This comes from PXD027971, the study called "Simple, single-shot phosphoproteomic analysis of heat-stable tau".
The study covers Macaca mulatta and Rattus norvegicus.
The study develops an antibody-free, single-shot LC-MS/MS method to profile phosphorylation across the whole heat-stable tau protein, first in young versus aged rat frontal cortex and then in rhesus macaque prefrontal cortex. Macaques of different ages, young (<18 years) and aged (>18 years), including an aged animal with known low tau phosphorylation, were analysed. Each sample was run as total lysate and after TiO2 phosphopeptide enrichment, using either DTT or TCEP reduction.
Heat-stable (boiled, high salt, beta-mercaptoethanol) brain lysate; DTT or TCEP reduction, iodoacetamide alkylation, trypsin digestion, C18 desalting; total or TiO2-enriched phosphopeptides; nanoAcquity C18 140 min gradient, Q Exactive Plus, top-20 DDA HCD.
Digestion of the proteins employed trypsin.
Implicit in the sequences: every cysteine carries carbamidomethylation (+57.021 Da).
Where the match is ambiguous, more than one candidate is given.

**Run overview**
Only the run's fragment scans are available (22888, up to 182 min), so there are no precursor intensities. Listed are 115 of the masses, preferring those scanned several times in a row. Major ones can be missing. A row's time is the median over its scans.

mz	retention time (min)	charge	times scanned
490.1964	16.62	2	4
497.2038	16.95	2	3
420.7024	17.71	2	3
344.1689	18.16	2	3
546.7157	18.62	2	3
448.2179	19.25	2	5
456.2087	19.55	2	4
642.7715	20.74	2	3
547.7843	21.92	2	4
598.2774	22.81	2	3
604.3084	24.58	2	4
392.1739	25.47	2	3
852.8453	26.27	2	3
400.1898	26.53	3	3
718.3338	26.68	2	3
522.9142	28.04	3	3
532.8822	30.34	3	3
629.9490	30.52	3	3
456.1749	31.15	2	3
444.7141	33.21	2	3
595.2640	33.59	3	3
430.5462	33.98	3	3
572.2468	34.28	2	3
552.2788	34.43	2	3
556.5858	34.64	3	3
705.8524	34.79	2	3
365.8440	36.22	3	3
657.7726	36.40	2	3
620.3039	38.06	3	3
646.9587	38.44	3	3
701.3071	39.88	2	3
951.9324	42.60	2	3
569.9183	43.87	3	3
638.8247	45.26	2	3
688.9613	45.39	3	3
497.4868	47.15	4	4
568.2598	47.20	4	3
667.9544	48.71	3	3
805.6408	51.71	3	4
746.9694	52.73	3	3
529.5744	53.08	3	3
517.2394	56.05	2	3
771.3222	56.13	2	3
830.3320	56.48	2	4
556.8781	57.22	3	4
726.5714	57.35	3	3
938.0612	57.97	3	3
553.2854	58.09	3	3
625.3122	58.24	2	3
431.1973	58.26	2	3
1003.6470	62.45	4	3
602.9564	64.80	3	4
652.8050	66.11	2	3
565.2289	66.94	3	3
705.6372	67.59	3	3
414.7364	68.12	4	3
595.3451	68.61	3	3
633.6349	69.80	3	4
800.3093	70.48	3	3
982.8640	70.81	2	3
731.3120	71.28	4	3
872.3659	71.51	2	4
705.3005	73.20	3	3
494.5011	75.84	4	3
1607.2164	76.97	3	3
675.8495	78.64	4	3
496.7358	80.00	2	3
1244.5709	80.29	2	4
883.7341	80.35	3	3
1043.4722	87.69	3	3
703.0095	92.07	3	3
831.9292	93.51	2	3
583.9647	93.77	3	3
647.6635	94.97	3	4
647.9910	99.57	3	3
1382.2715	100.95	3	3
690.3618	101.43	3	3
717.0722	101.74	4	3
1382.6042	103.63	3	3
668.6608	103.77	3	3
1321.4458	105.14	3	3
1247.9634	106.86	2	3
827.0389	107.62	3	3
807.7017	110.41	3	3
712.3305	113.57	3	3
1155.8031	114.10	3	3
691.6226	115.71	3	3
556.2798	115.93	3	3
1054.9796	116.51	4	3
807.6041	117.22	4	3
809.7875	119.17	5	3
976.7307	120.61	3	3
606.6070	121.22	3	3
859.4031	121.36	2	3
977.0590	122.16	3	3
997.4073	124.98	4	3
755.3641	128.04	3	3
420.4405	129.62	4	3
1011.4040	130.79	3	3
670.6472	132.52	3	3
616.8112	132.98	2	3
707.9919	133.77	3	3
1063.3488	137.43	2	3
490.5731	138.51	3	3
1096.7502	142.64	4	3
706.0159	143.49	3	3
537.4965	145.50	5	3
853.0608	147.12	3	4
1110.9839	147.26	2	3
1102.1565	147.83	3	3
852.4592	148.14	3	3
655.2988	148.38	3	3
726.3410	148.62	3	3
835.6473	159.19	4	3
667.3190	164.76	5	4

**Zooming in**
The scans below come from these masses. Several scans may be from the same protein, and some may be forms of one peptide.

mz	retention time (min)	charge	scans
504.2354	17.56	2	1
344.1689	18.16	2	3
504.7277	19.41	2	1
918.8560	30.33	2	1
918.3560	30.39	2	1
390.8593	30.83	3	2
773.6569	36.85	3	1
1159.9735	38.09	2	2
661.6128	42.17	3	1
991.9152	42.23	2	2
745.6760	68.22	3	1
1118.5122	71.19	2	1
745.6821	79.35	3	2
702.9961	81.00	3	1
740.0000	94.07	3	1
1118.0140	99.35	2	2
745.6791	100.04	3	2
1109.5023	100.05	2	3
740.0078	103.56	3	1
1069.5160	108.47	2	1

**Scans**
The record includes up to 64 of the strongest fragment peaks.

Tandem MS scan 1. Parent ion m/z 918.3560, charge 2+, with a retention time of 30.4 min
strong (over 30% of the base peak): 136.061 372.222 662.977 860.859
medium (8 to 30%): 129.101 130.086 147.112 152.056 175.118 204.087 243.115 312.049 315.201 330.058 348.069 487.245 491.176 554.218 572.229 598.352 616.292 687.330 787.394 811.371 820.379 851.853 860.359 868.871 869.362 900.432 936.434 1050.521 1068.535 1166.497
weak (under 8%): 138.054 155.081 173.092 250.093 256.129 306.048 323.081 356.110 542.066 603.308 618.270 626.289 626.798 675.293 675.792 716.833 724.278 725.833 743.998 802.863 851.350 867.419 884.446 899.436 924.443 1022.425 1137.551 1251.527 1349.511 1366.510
Sequence: ATTDNS(ph)PSS(ph)KAEDGPAK (0.75); alternatively ATTDNS(ph)PS(ph)SKAEDGPAK (0.20)
From: Neuromodulin (Gap43, P07936, Rattus norvegicus)
Assignments, assuming the first: [(147.112, "y1"), (315.201, "y3"), (372.222, "y4"), (487.245, "y5"), (616.292, "y6"), (687.330, "y7"), (1166.497, "y11"), (724.278, "y13(2+)"), (173.092, "b2"), (129.101, "y1-18"), (130.086, "y1-17"), (884.446, "y9-98"), (1068.535, "y11-98"), (618.270, "y12-98(2+)"), (675.293, "y13-98(2+)"), (155.081, "b2-18"), (256.129, "b3-18"), (572.229, "b6-98"), (1366.510, "b13-98"), (869.362, "precursor-98(2+)"), (675.792, "y13-98(2+)+i")]

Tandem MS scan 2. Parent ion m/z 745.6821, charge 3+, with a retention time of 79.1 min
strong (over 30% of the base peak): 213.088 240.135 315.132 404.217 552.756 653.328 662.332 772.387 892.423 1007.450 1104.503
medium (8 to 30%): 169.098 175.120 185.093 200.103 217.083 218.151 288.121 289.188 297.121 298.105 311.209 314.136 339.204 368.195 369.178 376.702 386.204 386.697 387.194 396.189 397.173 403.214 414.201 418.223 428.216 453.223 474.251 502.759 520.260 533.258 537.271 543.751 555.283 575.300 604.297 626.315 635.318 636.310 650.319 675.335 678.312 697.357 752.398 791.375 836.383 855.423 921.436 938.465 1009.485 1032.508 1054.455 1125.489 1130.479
Sequence: QADVPAAVTDAAATT(ph)PAAEDAAK (0.85); alternatively something else (0.15)
From: Neuromodulin (Gap43, P07936, Rattus norvegicus)
Assignments: [(218.151, "y2"), (289.188, "y3"), (404.217, "y4"), (533.258, "y5"), (604.297, "y6"), (675.335, "y7"), (772.387, "y8"), (386.697, "y8(2+)"), (1054.455, "y10"), (1125.489, "y11"), (200.103, "b2"), (315.132, "b3"), (414.201, "b4"), (653.328, "b7"), (752.398, "b8"), (386.204, "y4-18"), (387.194, "y4-17"), (855.423, "y9-98"), (428.216, "y9-98(2+)"), (297.121, "b3-18"), (298.105, "b3-17"), (396.189, "b4-18"), (397.173, "b4-17"), (635.318, "b7-18"), (240.135, "internal-PAA"), (288.121, "internal-TDA"), (339.204, "internal-VPAA"), (369.178, "internal-PAAE"), (555.283, "internal-PAAVTD")]

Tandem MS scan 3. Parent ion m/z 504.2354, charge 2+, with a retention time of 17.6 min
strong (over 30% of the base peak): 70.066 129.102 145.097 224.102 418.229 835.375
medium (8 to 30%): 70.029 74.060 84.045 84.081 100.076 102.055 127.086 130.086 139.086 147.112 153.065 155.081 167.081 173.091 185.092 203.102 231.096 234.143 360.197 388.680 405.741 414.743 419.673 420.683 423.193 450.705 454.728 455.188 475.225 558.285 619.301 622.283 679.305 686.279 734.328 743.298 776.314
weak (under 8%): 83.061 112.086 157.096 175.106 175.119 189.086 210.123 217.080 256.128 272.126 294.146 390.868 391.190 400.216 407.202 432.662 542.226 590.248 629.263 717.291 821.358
Sequence: ATTDNSPSSK (0.99)
From: Neuromodulin (Gap43, P07936, Rattus norvegicus)
Assignments: [(147.112, "y1"), (234.143, "y2"), (418.229, "y4"), (619.301, "y6"), (734.328, "y7"), (835.375, "y8"), (173.091, "b2"), (129.102, "y1-18"), (130.086, "y1-17"), (400.216, "y4-18"), (155.081, "b2-18"), (256.128, "b3-18"), (145.097, "a2"), (70.066, "immonium P"), (74.060, "immonium T"), (84.081, "immonium K-17")]

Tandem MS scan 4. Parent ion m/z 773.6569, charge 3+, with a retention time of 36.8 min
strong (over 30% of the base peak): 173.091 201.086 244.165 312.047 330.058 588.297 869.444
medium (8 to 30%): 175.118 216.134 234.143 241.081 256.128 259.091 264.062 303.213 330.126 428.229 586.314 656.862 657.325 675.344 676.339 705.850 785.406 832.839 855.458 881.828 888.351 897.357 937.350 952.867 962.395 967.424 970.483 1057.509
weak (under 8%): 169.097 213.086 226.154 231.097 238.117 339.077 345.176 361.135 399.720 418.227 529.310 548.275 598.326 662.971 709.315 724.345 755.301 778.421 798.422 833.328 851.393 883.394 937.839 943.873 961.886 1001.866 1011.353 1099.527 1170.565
Sequence: ATTDNS(ph)PS(ph)SKAEDGPAKEEPK (0.30); alternatively ATTDNS(ph)PSS(ph)KAEDGPAKEEPK (0.30); alternatively ATT(ph)DNS(ph)PSSKAEDGPAKEEPK (0.15); alternatively ATTDNSPS(ph)S(ph)KAEDGPAKEEPK (0.10); alternatively something else (0.15)
From: Neuromodulin (Gap43, P07936, Rattus norvegicus)
Assignments, assuming the first: [(244.165, "y2"), (798.422, "y7"), (399.720, "y7(2+)"), (855.458, "y8"), (428.229, "y8(2+)"), (970.483, "y9"), (1099.527, "y10"), (1170.565, "y11"), (173.091, "b2"), (226.154, "y2-18"), (256.128, "b3-18")]

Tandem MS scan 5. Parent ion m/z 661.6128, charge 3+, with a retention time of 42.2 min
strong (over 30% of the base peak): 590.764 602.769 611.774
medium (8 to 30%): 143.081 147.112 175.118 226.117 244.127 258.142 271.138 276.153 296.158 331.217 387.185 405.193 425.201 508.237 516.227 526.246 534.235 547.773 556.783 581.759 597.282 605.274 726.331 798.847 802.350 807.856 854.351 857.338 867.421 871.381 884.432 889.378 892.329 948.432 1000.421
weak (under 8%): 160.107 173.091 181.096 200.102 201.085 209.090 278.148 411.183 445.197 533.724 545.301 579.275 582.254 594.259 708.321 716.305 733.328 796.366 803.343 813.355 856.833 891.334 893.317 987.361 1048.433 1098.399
Sequence: AAQPPTETAESS(ph)QAEEEK (0.85); alternatively AAQPPTETAES(ph)SQAEEEK (0.15)
From: Neuromodulin (Gap43, P07936, Rattus norvegicus)
Assignments, assuming the first: [(147.112, "y1"), (276.153, "y2"), (405.193, "y3"), (534.235, "y4"), (605.274, "y5"), (733.328, "y6"), (987.361, "y8"), (856.833, "y15(2+)"), (143.081, "b2"), (271.138, "b3"), (867.421, "b9"), (258.142, "y2-18"), (387.185, "y3-18"), (516.227, "y4-18"), (716.305, "y6-17"), (802.350, "y7-98"), (889.378, "y8-98"), (445.197, "y8-98(2+)"), (1098.399, "y9-18"), (807.856, "y15-98(2+)"), (278.148, "internal-PPT-18"), (296.158, "internal-PPT"), (425.201, "internal-PPTE"), (526.246, "internal-PPTET"), (597.282, "internal-PPTETA")]

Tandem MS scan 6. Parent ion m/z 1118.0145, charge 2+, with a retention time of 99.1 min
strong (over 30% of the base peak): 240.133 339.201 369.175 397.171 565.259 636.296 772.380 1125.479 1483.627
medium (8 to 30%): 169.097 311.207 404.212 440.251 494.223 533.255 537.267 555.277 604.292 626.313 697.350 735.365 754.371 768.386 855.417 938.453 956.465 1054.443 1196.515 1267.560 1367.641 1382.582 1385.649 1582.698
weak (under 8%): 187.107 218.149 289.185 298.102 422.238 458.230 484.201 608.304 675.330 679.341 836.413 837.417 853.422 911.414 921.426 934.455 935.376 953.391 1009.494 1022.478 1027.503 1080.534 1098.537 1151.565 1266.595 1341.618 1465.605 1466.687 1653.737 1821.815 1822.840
The same neutral mass as scan 2, at another charge, but 20 min later. The peaks in common include scan 2's y3, y4, y5, y6, y7, y8, y10 and y11.
Sequence: QADVPAAVTDAAATT(ph)PAAEDAAK (0.99)
From: Neuromodulin (Gap43, P07936, Rattus norvegicus)
Assignments: [(218.149, "y2"), (289.185, "y3"), (404.212, "y4"), (533.255, "y5"), (604.292, "y6"), (675.330, "y7"), (772.380, "y8"), (953.391, "y9"), (1054.443, "y10"), (1125.479, "y11"), (1196.515, "y12"), (1267.560, "y13"), (1382.582, "y14"), (1483.627, "y15"), (1582.698, "y16"), (1653.737, "y17"), (1821.815, "y19"), (911.414, "y19(2+)"), (754.371, "y8-18"), (855.417, "y9-98"), (935.376, "y9-18"), (956.465, "y10-98"), (1027.503, "y11-98"), (1098.537, "y12-98"), (1385.649, "y15-98"), (1465.605, "y15-18"), (298.102, "b3-17"), (397.171, "b4-17"), (494.223, "b5-17"), (565.259, "b6-17"), (636.296, "b7-17"), (735.365, "b8-17"), (836.413, "b9-17"), (1022.478, "b11-17"), (169.097, "internal-PA"), (240.133, "internal-PAA"), (339.201, "internal-VPAA"), (369.175, "internal-PAAE"), (440.251, "internal-PAAVT"), (484.201, "internal-PAAED"), (555.277, "internal-PAAVTD")]

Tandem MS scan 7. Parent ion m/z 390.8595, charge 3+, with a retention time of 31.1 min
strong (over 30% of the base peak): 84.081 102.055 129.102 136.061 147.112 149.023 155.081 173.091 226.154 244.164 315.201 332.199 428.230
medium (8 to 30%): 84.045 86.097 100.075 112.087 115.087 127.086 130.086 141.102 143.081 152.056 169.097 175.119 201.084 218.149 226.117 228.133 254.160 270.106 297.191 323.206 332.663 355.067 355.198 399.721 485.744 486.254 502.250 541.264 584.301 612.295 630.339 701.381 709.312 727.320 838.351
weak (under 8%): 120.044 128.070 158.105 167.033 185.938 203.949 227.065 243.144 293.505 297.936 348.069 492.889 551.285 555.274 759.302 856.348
Sequence: AEDGPAKEEPK (0.99)
From: Neuromodulin (Gap43, P07936, Rattus norvegicus)
Assignments: [(147.112, "y1"), (244.164, "y2"), (502.250, "y4"), (630.339, "y5"), (701.381, "y6"), (399.721, "y7(2+)"), (428.230, "y8(2+)"), (485.744, "y9(2+)"), (201.084, "b2"), (129.102, "y1-18"), (130.086, "y1-17"), (226.154, "y2-18"), (355.198, "y3-18"), (541.264, "y10-18(2+)"), (173.091, "a2"), (226.117, "internal-GPA"), (270.106, "internal-DGP"), (297.191, "internal-PAK"), (555.274, "internal-PAKEE"), (84.045, "immonium E-18"), (84.081, "immonium K-17"), (102.055, "immonium E")]

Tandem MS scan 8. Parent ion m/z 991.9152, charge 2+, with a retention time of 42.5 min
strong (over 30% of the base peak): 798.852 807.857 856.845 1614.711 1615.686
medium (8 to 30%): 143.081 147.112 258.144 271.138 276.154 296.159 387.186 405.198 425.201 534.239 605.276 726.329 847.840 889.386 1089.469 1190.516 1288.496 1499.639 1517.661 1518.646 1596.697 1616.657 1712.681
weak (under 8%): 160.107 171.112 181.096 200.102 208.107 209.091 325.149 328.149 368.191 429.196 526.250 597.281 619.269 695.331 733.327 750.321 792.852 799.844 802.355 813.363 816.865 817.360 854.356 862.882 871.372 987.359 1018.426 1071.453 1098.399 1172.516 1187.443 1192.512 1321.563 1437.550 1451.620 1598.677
Same neutral mass as scan 5, in a different charge state and at about the same time. Shared peaks include that scan's y1, y2, y3, y4, y5, y6, y8 and y15(2+).
Sequence: AAQPPTETAESS(ph)QAEEEK (0.85); alternatively AAQPPTETAES(ph)SQAEEEK (0.15)
From: Neuromodulin (Gap43, P07936, Rattus norvegicus)
Assignments, assuming the first: [(147.112, "y1"), (276.154, "y2"), (405.198, "y3"), (534.239, "y4"), (605.276, "y5"), (733.327, "y6"), (987.359, "y8"), (1187.443, "y10"), (1288.496, "y11"), (1712.681, "y15"), (856.845, "y15(2+)"), (143.081, "b2"), (271.138, "b3"), (368.191, "b4"), (695.331, "b7"), (258.144, "y2-18"), (387.186, "y3-18"), (802.355, "y7-98"), (889.386, "y8-98"), (1018.426, "y9-98"), (1098.399, "y9-18"), (1089.469, "y10-98"), (1190.516, "y11-98"), (1517.661, "y14-98"), (1614.711, "y15-98"), (807.857, "y15-98(2+)"), (847.840, "y15-18(2+)"), (200.102, "internal-AQ"), (296.159, "internal-PPT"), (328.149, "internal-PTE"), (425.201, "internal-PPTE"), (429.196, "internal-PTET"), (526.250, "internal-PPTET"), (597.281, "internal-PPTETA")]

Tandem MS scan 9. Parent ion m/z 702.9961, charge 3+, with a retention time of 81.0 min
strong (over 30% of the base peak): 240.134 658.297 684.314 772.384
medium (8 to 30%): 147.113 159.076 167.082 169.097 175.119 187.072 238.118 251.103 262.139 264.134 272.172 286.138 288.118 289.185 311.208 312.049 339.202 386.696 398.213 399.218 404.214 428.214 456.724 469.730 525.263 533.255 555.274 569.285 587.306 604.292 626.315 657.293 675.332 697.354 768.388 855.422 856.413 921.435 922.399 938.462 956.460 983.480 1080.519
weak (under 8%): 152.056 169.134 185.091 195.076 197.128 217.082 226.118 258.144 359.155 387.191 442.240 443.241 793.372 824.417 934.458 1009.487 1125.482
Relative to scan 6, the neutral mass is about 128.05 Da lighter. Recurring here: scan 6's y3, y4, y5, y6, y7, y8 and y11.
Sequence: ADVPAAVTDAAATT(ph)PAAEDAAK (0.98)
From: Neuromodulin (Gap43, P07936, Rattus norvegicus)
Assignments: [(147.113, "y1"), (289.185, "y3"), (404.214, "y4"), (533.255, "y5"), (604.292, "y6"), (675.332, "y7"), (772.384, "y8"), (386.696, "y8(2+)"), (1125.482, "y11"), (187.072, "b2"), (286.138, "b3"), (525.263, "b6"), (387.191, "y4-17"), (658.297, "y7-17"), (855.422, "y9-98"), (428.214, "y9-98(2+)"), (956.460, "y10-98"), (159.076, "a2"), (258.144, "a3"), (169.097, "internal-PA"), (169.134, "internal-VP-28"), (197.128, "internal-VP"), (217.082, "internal-TD"), (240.134, "internal-PAA"), (288.118, "internal-TDA"), (339.202, "internal-VPAA"), (359.155, "internal-TDAA"), (555.274, "internal-PAAVTD")]

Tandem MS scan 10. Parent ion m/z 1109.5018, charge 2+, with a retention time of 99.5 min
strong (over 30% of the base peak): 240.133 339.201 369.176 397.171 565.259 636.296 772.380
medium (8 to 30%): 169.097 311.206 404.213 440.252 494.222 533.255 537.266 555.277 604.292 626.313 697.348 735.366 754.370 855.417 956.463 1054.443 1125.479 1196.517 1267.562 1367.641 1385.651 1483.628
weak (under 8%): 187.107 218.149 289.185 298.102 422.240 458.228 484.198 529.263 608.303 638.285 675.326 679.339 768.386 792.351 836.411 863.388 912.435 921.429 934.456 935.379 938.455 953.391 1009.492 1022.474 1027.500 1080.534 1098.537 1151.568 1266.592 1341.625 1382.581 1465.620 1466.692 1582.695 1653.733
Compared with scan 6, this peptide measures about 17.03 Da lighter. Shared peaks include that scan's y10, y11, y12, y13, y14, y15, y16 and y17.
Sequence: (pyro)-QADVPAAVTDAAATT(ph)PAAEDAAK (0.99)
From: Neuromodulin (Gap43, P07936, Rattus norvegicus)
Assignments: [(218.149, "y2"), (289.185, "y3"), (404.213, "y4"), (533.255, "y5"), (604.292, "y6"), (675.326, "y7"), (772.380, "y8"), (953.391, "y9"), (1054.443, "y10"), (1125.479, "y11"), (1196.517, "y12"), (1267.562, "y13"), (1382.581, "y14"), (1483.628, "y15"), (1582.695, "y16"), (1653.733, "y17"), (298.102, "b3"), (397.171, "b4"), (494.222, "b5"), (565.259, "b6"), (636.296, "b7"), (735.366, "b8"), (836.411, "b9"), (1022.474, "b11"), (754.370, "y8-18"), (855.417, "y9-98"), (935.379, "y9-18"), (956.463, "y10-98"), (1027.500, "y11-98"), (1098.537, "y12-98"), (1385.651, "y15-98"), (1465.620, "y15-18"), (369.176, "a4"), (537.266, "a6"), (608.303, "a7"), (169.097, "internal-PA"), (240.133, "internal-PAA"), (339.201, "internal-VPAA"), (440.252, "internal-PAAVT"), (484.198, "internal-PAAED"), (555.277, "internal-PAAVTD")]

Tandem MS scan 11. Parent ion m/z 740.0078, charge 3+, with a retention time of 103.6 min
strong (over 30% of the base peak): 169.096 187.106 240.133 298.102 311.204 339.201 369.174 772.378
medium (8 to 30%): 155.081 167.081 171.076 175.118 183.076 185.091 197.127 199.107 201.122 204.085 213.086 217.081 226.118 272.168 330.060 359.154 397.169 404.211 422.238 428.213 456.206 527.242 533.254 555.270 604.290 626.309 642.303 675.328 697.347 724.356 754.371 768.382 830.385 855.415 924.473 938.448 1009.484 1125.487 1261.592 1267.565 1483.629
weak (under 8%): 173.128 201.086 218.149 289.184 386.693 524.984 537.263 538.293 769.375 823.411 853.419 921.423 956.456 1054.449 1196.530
The same neutral mass as scan 10, at another charge, but 4 min later. Recurring here: that scan's y6, y7, y8, y10, y11, y12, y13 and y15.
Sequence: (pyro)-QADVPAAVTDAAATT(ph)PAAEDAAK (0.90)
From: Neuromodulin (Gap43, P07936, Rattus norvegicus)
Assignments: [(218.149, "y2"), (289.184, "y3"), (404.211, "y4"), (533.254, "y5"), (604.290, "y6"), (675.328, "y7"), (772.378, "y8"), (386.693, "y8(2+)"), (1054.449, "y10"), (1125.487, "y11"), (1196.530, "y12"), (1267.565, "y13"), (1483.629, "y15"), (183.076, "b2"), (298.102, "b3"), (397.169, "b4"), (201.122, "y2-17"), (754.371, "y8-18"), (855.415, "y9-98"), (428.213, "y9-98(2+)"), (956.456, "y10-98"), (155.081, "a2"), (369.174, "a4"), (240.133, "internal-PAA"), (339.201, "internal-VPAA"), (359.154, "internal-TDAA"), (555.270, "internal-PAAVTD")]

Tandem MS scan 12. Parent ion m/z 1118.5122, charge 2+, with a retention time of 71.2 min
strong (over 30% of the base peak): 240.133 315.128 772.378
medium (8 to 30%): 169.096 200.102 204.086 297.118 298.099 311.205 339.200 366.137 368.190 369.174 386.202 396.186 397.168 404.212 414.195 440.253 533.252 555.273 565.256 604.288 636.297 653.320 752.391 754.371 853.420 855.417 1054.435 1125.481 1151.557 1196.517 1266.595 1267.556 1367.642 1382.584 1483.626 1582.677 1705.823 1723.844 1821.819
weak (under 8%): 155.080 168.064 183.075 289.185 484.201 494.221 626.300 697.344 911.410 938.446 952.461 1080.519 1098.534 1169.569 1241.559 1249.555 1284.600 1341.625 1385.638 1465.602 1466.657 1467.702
Sequence: QADVPAAVTDAAATT(ph)PAAEDAAK isolated at M+1 (0.95)
From: Neuromodulin (Gap43, P07936, Rattus norvegicus)
Assignments: [(289.185, "y3"), (404.212, "y4"), (533.252, "y5"), (604.288, "y6"), (772.378, "y8"), (1054.435, "y10"), (1125.481, "y11"), (1196.517, "y12"), (1267.556, "y13"), (1382.584, "y14"), (1483.626, "y15"), (1582.677, "y16"), (1821.819, "y19"), (911.410, "y19(2+)"), (200.102, "b2"), (315.128, "b3"), (414.195, "b4"), (653.320, "b7"), (752.391, "b8"), (386.202, "y4-18"), (754.371, "y8-18"), (855.417, "y9-98"), (1098.534, "y12-98"), (1169.569, "y13-98"), (1249.555, "y13-18"), (1284.600, "y14-98"), (1385.638, "y15-98"), (1465.602, "y15-18"), (1723.844, "y19-98"), (183.075, "b2-17"), (297.118, "b3-18"), (298.099, "b3-17"), (396.186, "b4-18"), (397.168, "b4-17"), (494.221, "b5-17"), (565.256, "b6-17"), (636.297, "b7-17"), (169.096, "internal-PA"), (240.133, "internal-PAA"), (339.200, "internal-VPAA"), (369.174, "internal-PAAE"), (484.201, "internal-PAAED"), (555.273, "internal-PAAVTD")]

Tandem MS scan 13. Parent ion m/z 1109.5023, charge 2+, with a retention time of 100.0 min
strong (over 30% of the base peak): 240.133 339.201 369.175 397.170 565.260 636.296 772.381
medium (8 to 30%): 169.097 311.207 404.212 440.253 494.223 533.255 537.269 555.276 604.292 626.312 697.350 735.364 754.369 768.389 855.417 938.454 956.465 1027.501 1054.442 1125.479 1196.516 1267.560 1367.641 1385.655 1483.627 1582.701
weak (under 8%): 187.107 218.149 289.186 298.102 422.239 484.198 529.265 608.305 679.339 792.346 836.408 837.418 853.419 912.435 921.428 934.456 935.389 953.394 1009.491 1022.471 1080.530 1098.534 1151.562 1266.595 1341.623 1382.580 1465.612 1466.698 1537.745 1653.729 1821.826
Same precursor as scan 10. Recurring here: scan 10's y10, y11, y12, y13, y14, y15, y16 and y17.
Sequence: (pyro)-QADVPAAVTDAAATT(ph)PAAEDAAK (0.99)
From: Neuromodulin (Gap43, P07936, Rattus norvegicus)
Assignments: [(218.149, "y2"), (289.186, "y3"), (404.212, "y4"), (533.255, "y5"), (604.292, "y6"), (772.381, "y8"), (953.394, "y9"), (1054.442, "y10"), (1125.479, "y11"), (1196.516, "y12"), (1267.560, "y13"), (1382.580, "y14"), (1483.627, "y15"), (1582.701, "y16"), (1653.729, "y17"), (1821.826, "y19"), (298.102, "b3"), (397.170, "b4"), (494.223, "b5"), (565.260, "b6"), (636.296, "b7"), (735.364, "b8"), (836.408, "b9"), (1022.471, "b11"), (754.369, "y8-18"), (855.417, "y9-98"), (935.389, "y9-18"), (956.465, "y10-98"), (1027.501, "y11-98"), (1098.534, "y12-98"), (1385.655, "y15-98"), (1465.612, "y15-18"), (369.175, "a4"), (537.269, "a6"), (608.305, "a7"), (169.097, "internal-PA"), (240.133, "internal-PAA"), (339.201, "internal-VPAA"), (555.276, "internal-PAAVTD")]

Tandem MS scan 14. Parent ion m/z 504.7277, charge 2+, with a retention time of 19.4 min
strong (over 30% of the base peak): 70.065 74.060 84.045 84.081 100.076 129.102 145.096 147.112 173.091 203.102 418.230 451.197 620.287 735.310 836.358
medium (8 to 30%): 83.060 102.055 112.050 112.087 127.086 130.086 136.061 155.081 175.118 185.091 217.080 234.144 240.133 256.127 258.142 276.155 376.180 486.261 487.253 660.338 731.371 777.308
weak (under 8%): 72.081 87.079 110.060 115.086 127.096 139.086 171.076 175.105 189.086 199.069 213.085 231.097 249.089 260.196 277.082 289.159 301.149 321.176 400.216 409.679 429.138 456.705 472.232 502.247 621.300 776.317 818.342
Compared with scan 3, the neutral mass is about 0.98 Da heavier. The peaks in common include scan 3's b2, y1, y2 and y4. Moved by the same mass: that scan's y6 to 620.287, y7 to 735.310, y8 to 836.358.
Sequence: ATTDN(deam)SPSSK (0.98)
From: Neuromodulin (Gap43, P07936, Rattus norvegicus)
Assignments: [(147.112, "y1"), (234.144, "y2"), (321.176, "y3"), (418.230, "y4"), (620.287, "y6"), (735.310, "y7"), (836.358, "y8"), (173.091, "b2"), (129.102, "y1-18"), (130.086, "y1-17"), (400.216, "y4-18"), (487.253, "y5-18"), (818.342, "y8-18"), (409.679, "y8-18(2+)"), (155.081, "b2-18"), (256.127, "b3-18"), (145.096, "a2"), (175.105, "internal-TT-28"), (185.091, "internal-SP"), (189.086, "internal-TD-28"), (199.069, "internal-TD-18"), (203.102, "internal-TT"), (217.080, "internal-TD"), (70.065, "immonium P"), (74.060, "immonium T"), (84.081, "immonium K-17")]

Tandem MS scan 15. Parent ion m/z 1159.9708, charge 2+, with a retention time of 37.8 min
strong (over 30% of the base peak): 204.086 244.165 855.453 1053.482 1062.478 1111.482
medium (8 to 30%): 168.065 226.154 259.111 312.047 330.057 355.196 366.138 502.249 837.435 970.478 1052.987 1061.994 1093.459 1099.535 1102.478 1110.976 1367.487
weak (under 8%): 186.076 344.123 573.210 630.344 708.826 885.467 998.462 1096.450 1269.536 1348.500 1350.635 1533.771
Sequence: ATTDNSPS(ph)S(ph)KAEDGPAKEEPK (0.35); alternatively ATTDNS(ph)PSS(ph)KAEDGPAKEEPK (0.15); alternatively ATTDNS(ph)PS(ph)SKAEDGPAKEEPK (0.05); alternatively ATT(ph)DNS(ph)PSSKAEDGPAKEEPK (0.05); alternatively something else (0.40)
From: Neuromodulin (Gap43, P07936, Rattus norvegicus), if the peptide is right
Assignments, assuming the first: [(244.165, "y2"), (502.249, "y4"), (630.344, "y5"), (855.453, "y8"), (970.478, "y9"), (226.154, "y2-18"), (355.196, "y3-18"), (573.210, "b6-17"), (1110.976, "precursor-98(2+)")]

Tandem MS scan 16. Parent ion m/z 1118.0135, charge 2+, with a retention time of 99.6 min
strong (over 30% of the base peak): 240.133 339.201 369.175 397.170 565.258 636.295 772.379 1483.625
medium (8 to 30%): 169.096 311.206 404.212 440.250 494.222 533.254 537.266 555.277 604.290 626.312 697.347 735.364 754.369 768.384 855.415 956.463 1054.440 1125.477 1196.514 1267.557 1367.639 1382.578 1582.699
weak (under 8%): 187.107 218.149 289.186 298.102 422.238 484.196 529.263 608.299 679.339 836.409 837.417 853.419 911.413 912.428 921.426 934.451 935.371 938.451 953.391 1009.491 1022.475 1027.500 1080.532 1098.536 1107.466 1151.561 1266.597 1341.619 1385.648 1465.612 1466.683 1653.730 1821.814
Same precursor as scan 6. The peaks in common include that scan's y12, y13, y14, y15, y16, y17, y19 and y19(2+).
Sequence: QADVPAAVTDAAATT(ph)PAAEDAAK (0.99)
From: Neuromodulin (Gap43, P07936, Rattus norvegicus)
Assignments: [(218.149, "y2"), (289.186, "y3"), (404.212, "y4"), (533.254, "y5"), (604.290, "y6"), (772.379, "y8"), (953.391, "y9"), (1054.440, "y10"), (1125.477, "y11"), (1196.514, "y12"), (1267.557, "y13"), (1382.578, "y14"), (1483.625, "y15"), (1582.699, "y16"), (1653.730, "y17"), (1821.814, "y19"), (911.413, "y19(2+)"), (754.369, "y8-18"), (855.415, "y9-98"), (956.463, "y10-98"), (1027.500, "y11-98"), (1107.466, "y11-18"), (1098.536, "y12-98"), (1385.648, "y15-98"), (1465.612, "y15-18"), (298.102, "b3-17"), (397.170, "b4-17"), (494.222, "b5-17"), (565.258, "b6-17"), (636.295, "b7-17"), (735.364, "b8-17"), (836.409, "b9-17"), (1022.475, "b11-17"), (169.096, "internal-PA"), (240.133, "internal-PAA"), (339.201, "internal-VPAA"), (369.175, "internal-PAAE"), (440.250, "internal-PAAVT"), (555.277, "internal-PAAVTD"), (837.417, "b9-17+i")]

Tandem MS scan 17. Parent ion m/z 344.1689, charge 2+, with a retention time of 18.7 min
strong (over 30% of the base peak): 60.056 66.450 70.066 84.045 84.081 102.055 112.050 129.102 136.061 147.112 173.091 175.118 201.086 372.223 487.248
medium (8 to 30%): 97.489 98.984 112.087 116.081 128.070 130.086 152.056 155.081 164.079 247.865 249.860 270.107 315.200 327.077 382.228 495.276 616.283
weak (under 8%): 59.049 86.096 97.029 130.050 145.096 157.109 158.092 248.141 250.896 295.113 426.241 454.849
Sequence: AEDGPAK (0.90)
From: Neuromodulin (Gap43, P07936, Rattus norvegicus)
Assignments: [(147.112, "y1"), (315.200, "y3"), (372.223, "y4"), (487.248, "y5"), (616.283, "y6"), (201.086, "b2"), (129.102, "y1-18"), (130.086, "y1-17"), (173.091, "a2"), (270.107, "internal-DGP"), (70.066, "immonium P"), (84.045, "immonium E-18"), (84.081, "immonium K-17"), (102.055, "immonium E")]

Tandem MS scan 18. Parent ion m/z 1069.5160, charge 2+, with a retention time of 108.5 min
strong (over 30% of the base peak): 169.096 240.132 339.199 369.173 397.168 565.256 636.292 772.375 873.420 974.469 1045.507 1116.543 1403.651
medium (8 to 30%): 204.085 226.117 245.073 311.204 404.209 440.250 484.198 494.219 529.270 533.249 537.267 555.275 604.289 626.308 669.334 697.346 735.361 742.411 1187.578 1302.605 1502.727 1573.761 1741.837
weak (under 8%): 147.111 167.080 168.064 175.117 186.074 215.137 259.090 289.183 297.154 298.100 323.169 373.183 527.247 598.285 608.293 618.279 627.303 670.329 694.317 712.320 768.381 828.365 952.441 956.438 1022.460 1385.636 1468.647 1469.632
Relative to scan 10, this peptide measures about 79.97 Da lighter. The peaks in common include that scan's b7, b8, b11, y3, y4, y5, y6 and y8. Shifted by that mass: scan 10's y9 to 873.420, y10 to 974.469, y11 to 1045.507, y12 to 1116.543, y13 to 1187.578.
Sequence: (pyro)-QADVPAAVTDAAATTPAAEDAAK (0.99)
From: Neuromodulin (Gap43, P07936, Rattus norvegicus)
Assignments: [(147.111, "y1"), (289.183, "y3"), (404.209, "y4"), (533.249, "y5"), (604.289, "y6"), (772.375, "y8"), (873.420, "y9"), (974.469, "y10"), (1045.507, "y11"), (1116.543, "y12"), (1187.578, "y13"), (1302.605, "y14"), (1403.651, "y15"), (1502.727, "y16"), (1573.761, "y17"), (1741.837, "y19"), (298.100, "b3"), (397.168, "b4"), (494.219, "b5"), (565.256, "b6"), (636.292, "b7"), (735.361, "b8"), (1022.460, "b11"), (1385.636, "y15-18"), (618.279, "b7-18"), (369.173, "a4"), (169.096, "internal-PA"), (240.132, "internal-PAA"), (245.073, "internal-ED"), (339.199, "internal-VPAA"), (484.198, "internal-PAAED"), (555.275, "internal-PAAVTD")]

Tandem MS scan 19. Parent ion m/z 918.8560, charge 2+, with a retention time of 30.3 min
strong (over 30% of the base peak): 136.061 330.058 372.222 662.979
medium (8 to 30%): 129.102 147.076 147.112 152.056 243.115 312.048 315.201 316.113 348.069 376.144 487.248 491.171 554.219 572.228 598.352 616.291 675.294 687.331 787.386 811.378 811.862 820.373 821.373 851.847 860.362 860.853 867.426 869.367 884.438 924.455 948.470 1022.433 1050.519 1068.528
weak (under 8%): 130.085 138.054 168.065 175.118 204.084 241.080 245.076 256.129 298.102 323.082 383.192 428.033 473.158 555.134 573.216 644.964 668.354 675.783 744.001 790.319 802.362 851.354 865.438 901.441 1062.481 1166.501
Sequence: ATTDNS(ph)PSS(ph)KAEDGPAK isolated at M+1 (0.65); alternatively ATTDNS(ph)PS(ph)SKAEDGPAK isolated at M+1 (0.25)
From: Neuromodulin (Gap43, P07936, Rattus norvegicus)
Assignments, assuming the first: [(147.112, "y1"), (315.201, "y3"), (372.222, "y4"), (487.248, "y5"), (616.291, "y6"), (687.331, "y7"), (1166.501, "y11"), (129.102, "y1-18"), (130.085, "y1-17"), (884.438, "y9-98"), (1068.528, "y11-98"), (256.129, "b3-18"), (572.228, "b6-98"), (869.367, "precursor-98(2+)"), (298.102, "internal-AED-18"), (316.113, "internal-AED")]

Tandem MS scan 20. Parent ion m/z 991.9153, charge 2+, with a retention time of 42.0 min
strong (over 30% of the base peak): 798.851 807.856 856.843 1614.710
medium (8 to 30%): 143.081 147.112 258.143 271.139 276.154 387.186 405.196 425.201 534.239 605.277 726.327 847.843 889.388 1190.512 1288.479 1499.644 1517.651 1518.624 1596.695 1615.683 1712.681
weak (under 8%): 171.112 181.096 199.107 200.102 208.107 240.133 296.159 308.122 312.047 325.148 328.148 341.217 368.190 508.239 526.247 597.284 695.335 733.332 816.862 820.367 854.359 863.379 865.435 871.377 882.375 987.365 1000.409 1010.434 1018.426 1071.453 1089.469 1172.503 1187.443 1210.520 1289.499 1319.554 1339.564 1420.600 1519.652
The same precursor as scan 8. A modification may sit on another residue here, which would move the fragments between the two sites. Recurring here: that scan's y4, y5, y6, y8, y10, y11, y15 and y15(2+).
Sequence: AAQPPTETAES(ph)SQAEEEK (0.90); alternatively AAQPPTETAESS(ph)QAEEEK (0.10)
From: Neuromodulin (Gap43, P07936, Rattus norvegicus)
Assignments, assuming the first: [(147.112, "y1"), (276.154, "y2"), (405.196, "y3"), (534.239, "y4"), (605.277, "y5"), (733.332, "y6"), (820.367, "y7"), (987.365, "y8"), (1187.443, "y10"), (1288.479, "y11"), (1712.681, "y15"), (856.843, "y15(2+)"), (143.081, "b2"), (271.139, "b3"), (368.190, "b4"), (695.335, "b7"), (258.143, "y2-18"), (387.186, "y3-18"), (889.388, "y8-98"), (1018.426, "y9-98"), (1089.469, "y10-98"), (1190.512, "y11-98"), (1319.554, "y12-98"), (1420.600, "y13-98"), (1517.651, "y14-98"), (1614.710, "y15-98"), (807.856, "y15-98(2+)"), (847.843, "y15-18(2+)"), (171.112, "internal-PT-28"), (181.096, "internal-PT-18"), (199.107, "internal-PT"), (200.102, "internal-AQ"), (296.159, "internal-PPT"), (328.148, "internal-PTE"), (425.201, "internal-PPTE"), (526.247, "internal-PPTET"), (597.284, "internal-PPTETA")]

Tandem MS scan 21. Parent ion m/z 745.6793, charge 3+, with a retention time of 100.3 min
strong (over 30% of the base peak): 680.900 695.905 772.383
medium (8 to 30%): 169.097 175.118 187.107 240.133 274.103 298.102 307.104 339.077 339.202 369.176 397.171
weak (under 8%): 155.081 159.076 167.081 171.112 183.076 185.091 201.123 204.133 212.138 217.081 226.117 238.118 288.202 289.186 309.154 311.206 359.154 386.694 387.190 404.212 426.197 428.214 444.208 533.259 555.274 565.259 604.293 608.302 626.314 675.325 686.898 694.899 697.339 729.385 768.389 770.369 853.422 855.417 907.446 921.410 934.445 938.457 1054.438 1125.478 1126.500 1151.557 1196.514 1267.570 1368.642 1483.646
The same neutral mass as scan 6, at another charge. Shared peaks include that scan's y4, y5, y6, y7, y8, y10, y11 and y12.
Sequence: QADVPAAVTDAAATT(ph)PAAEDAAK (0.98)
From: Neuromodulin (Gap43, P07936, Rattus norvegicus)
Assignments: [(289.186, "y3"), (404.212, "y4"), (533.259, "y5"), (604.293, "y6"), (675.325, "y7"), (772.383, "y8"), (386.694, "y8(2+)"), (1054.438, "y10"), (1125.478, "y11"), (1196.514, "y12"), (201.123, "y2-17"), (387.190, "y4-17"), (855.417, "y9-98"), (428.214, "y9-98(2+)"), (183.076, "b2-17"), (298.102, "b3-17"), (397.171, "b4-17"), (565.259, "b6-17"), (240.133, "internal-PAA"), (339.202, "internal-VPAA"), (359.154, "internal-TDAA"), (369.176, "internal-PAAE"), (555.274, "internal-PAAVTD")]

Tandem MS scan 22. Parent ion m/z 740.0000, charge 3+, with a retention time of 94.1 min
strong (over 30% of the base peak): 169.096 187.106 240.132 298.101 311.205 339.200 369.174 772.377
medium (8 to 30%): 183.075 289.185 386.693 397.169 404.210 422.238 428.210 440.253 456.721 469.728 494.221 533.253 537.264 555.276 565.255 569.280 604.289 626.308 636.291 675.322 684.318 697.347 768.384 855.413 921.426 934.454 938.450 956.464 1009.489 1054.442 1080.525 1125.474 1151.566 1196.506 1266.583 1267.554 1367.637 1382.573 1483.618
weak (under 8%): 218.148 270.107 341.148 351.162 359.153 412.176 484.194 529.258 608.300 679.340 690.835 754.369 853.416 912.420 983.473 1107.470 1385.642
Same neutral mass as scan 10, at another charge, but 5 min earlier. Shared peaks include that scan's y7, y8, y10, y11, y12, y13, y14 and y15.
Sequence: (pyro)-QADVPAAVTDAAATT(ph)PAAEDAAK (0.98)
From: Neuromodulin (Gap43, P07936, Rattus norvegicus)
Assignments: [(218.148, "y2"), (289.185, "y3"), (404.210, "y4"), (533.253, "y5"), (604.289, "y6"), (675.322, "y7"), (772.377, "y8"), (386.693, "y8(2+)"), (1054.442, "y10"), (1125.474, "y11"), (1196.506, "y12"), (1267.554, "y13"), (1382.573, "y14"), (1483.618, "y15"), (183.075, "b2"), (298.101, "b3"), (397.169, "b4"), (494.221, "b5"), (565.255, "b6"), (636.291, "b7"), (754.369, "y8-18"), (855.413, "y9-98"), (428.210, "y9-98(2+)"), (956.464, "y10-98"), (1107.470, "y11-18"), (1385.642, "y15-98"), (270.107, "a3"), (369.174, "a4"), (537.264, "a6"), (608.300, "a7"), (169.096, "internal-PA"), (240.132, "internal-PAA"), (339.200, "internal-VPAA"), (359.153, "internal-TDAA"), (555.276, "internal-PAAVTD")]

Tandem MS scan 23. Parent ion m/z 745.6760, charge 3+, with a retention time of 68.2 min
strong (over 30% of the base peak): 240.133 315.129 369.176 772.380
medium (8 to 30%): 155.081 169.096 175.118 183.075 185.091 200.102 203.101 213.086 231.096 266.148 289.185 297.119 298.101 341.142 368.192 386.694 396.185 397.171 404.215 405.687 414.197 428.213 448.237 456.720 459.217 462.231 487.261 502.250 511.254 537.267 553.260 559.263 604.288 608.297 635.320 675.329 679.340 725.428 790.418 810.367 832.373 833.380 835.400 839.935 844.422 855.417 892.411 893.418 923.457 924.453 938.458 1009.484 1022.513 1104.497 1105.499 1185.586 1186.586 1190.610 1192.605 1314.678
The same neutral mass as scan 16, in a different charge state, but 31 min earlier. Shared peaks include that scan's y3, y4, y6 and y8.
Sequence: QADVPAAVTDAAATT(ph)PAAEDAAK (0.80); alternatively something else (0.20)
From: Neuromodulin (Gap43, P07936, Rattus norvegicus), if the peptide is right
Assignments: [(289.185, "y3"), (404.215, "y4"), (604.288, "y6"), (675.329, "y7"), (772.380, "y8"), (386.694, "y8(2+)"), (200.102, "b2"), (315.129, "b3"), (414.197, "b4"), (511.254, "b5"), (855.417, "y9-98"), (428.213, "y9-98(2+)"), (183.075, "b2-17"), (297.119, "b3-18"), (298.101, "b3-17"), (396.185, "b4-18"), (397.171, "b4-17"), (635.320, "b7-18"), (240.133, "internal-PAA"), (369.176, "internal-PAAE")]

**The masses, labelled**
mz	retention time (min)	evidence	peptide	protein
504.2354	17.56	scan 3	ATTDNSPSSK	Gap43
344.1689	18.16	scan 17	AEDGPAK	Gap43
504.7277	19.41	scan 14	ATTDN(deam)SPSSK	Gap43
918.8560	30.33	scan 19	ATTDNS(ph)PSS(ph)KAEDGPAK isolated at M+1 (site uncertain)	Gap43
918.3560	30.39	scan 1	ATTDNS(ph)PSS(ph)KAEDGPAK (site uncertain)	Gap43
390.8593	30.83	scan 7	AEDGPAKEEPK	Gap43
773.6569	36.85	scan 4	ATTDNS(ph)PS(ph)SKAEDGPAKEEPK (site uncertain)	Gap43
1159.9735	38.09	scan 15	ATTDNSPS(ph)S(ph)KAEDGPAKEEPK (only a guess)	Gap43, if the peptide is right
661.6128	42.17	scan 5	AAQPPTETAESS(ph)QAEEEK (site uncertain)	Gap43
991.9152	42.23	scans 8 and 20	AAQPPTETAES(ph)SQAEEEK (site uncertain)	Gap43
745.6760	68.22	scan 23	QADVPAAVTDAAATT(ph)PAAEDAAK (uncertain)	Gap43, if the peptide is right
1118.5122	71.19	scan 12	QADVPAAVTDAAATT(ph)PAAEDAAK isolated at M+1	Gap43
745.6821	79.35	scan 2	QADVPAAVTDAAATT(ph)PAAEDAAK	Gap43
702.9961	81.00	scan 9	ADVPAAVTDAAATT(ph)PAAEDAAK	Gap43
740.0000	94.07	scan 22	(pyro)-QADVPAAVTDAAATT(ph)PAAEDAAK	Gap43
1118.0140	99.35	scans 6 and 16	QADVPAAVTDAAATT(ph)PAAEDAAK	Gap43
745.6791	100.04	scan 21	QADVPAAVTDAAATT(ph)PAAEDAAK	Gap43
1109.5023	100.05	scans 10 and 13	(pyro)-QADVPAAVTDAAATT(ph)PAAEDAAK	Gap43
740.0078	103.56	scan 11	(pyro)-QADVPAAVTDAAATT(ph)PAAEDAAK	Gap43
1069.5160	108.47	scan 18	(pyro)-QADVPAAVTDAAATTPAAEDAAK	Gap43

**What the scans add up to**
- Scans 1, 2, 3, 4, 5, 6, 7, 8, 9, 10, 11, 12, 13, 14, 16, 17, 18, 19, 20, 21 and 22: 8 peptides of Neuromodulin (Gap43, P07936, Rattus norvegicus). These scans cover residues 137-198 of its 226 residues. Scans 15 and 23 may belong here too.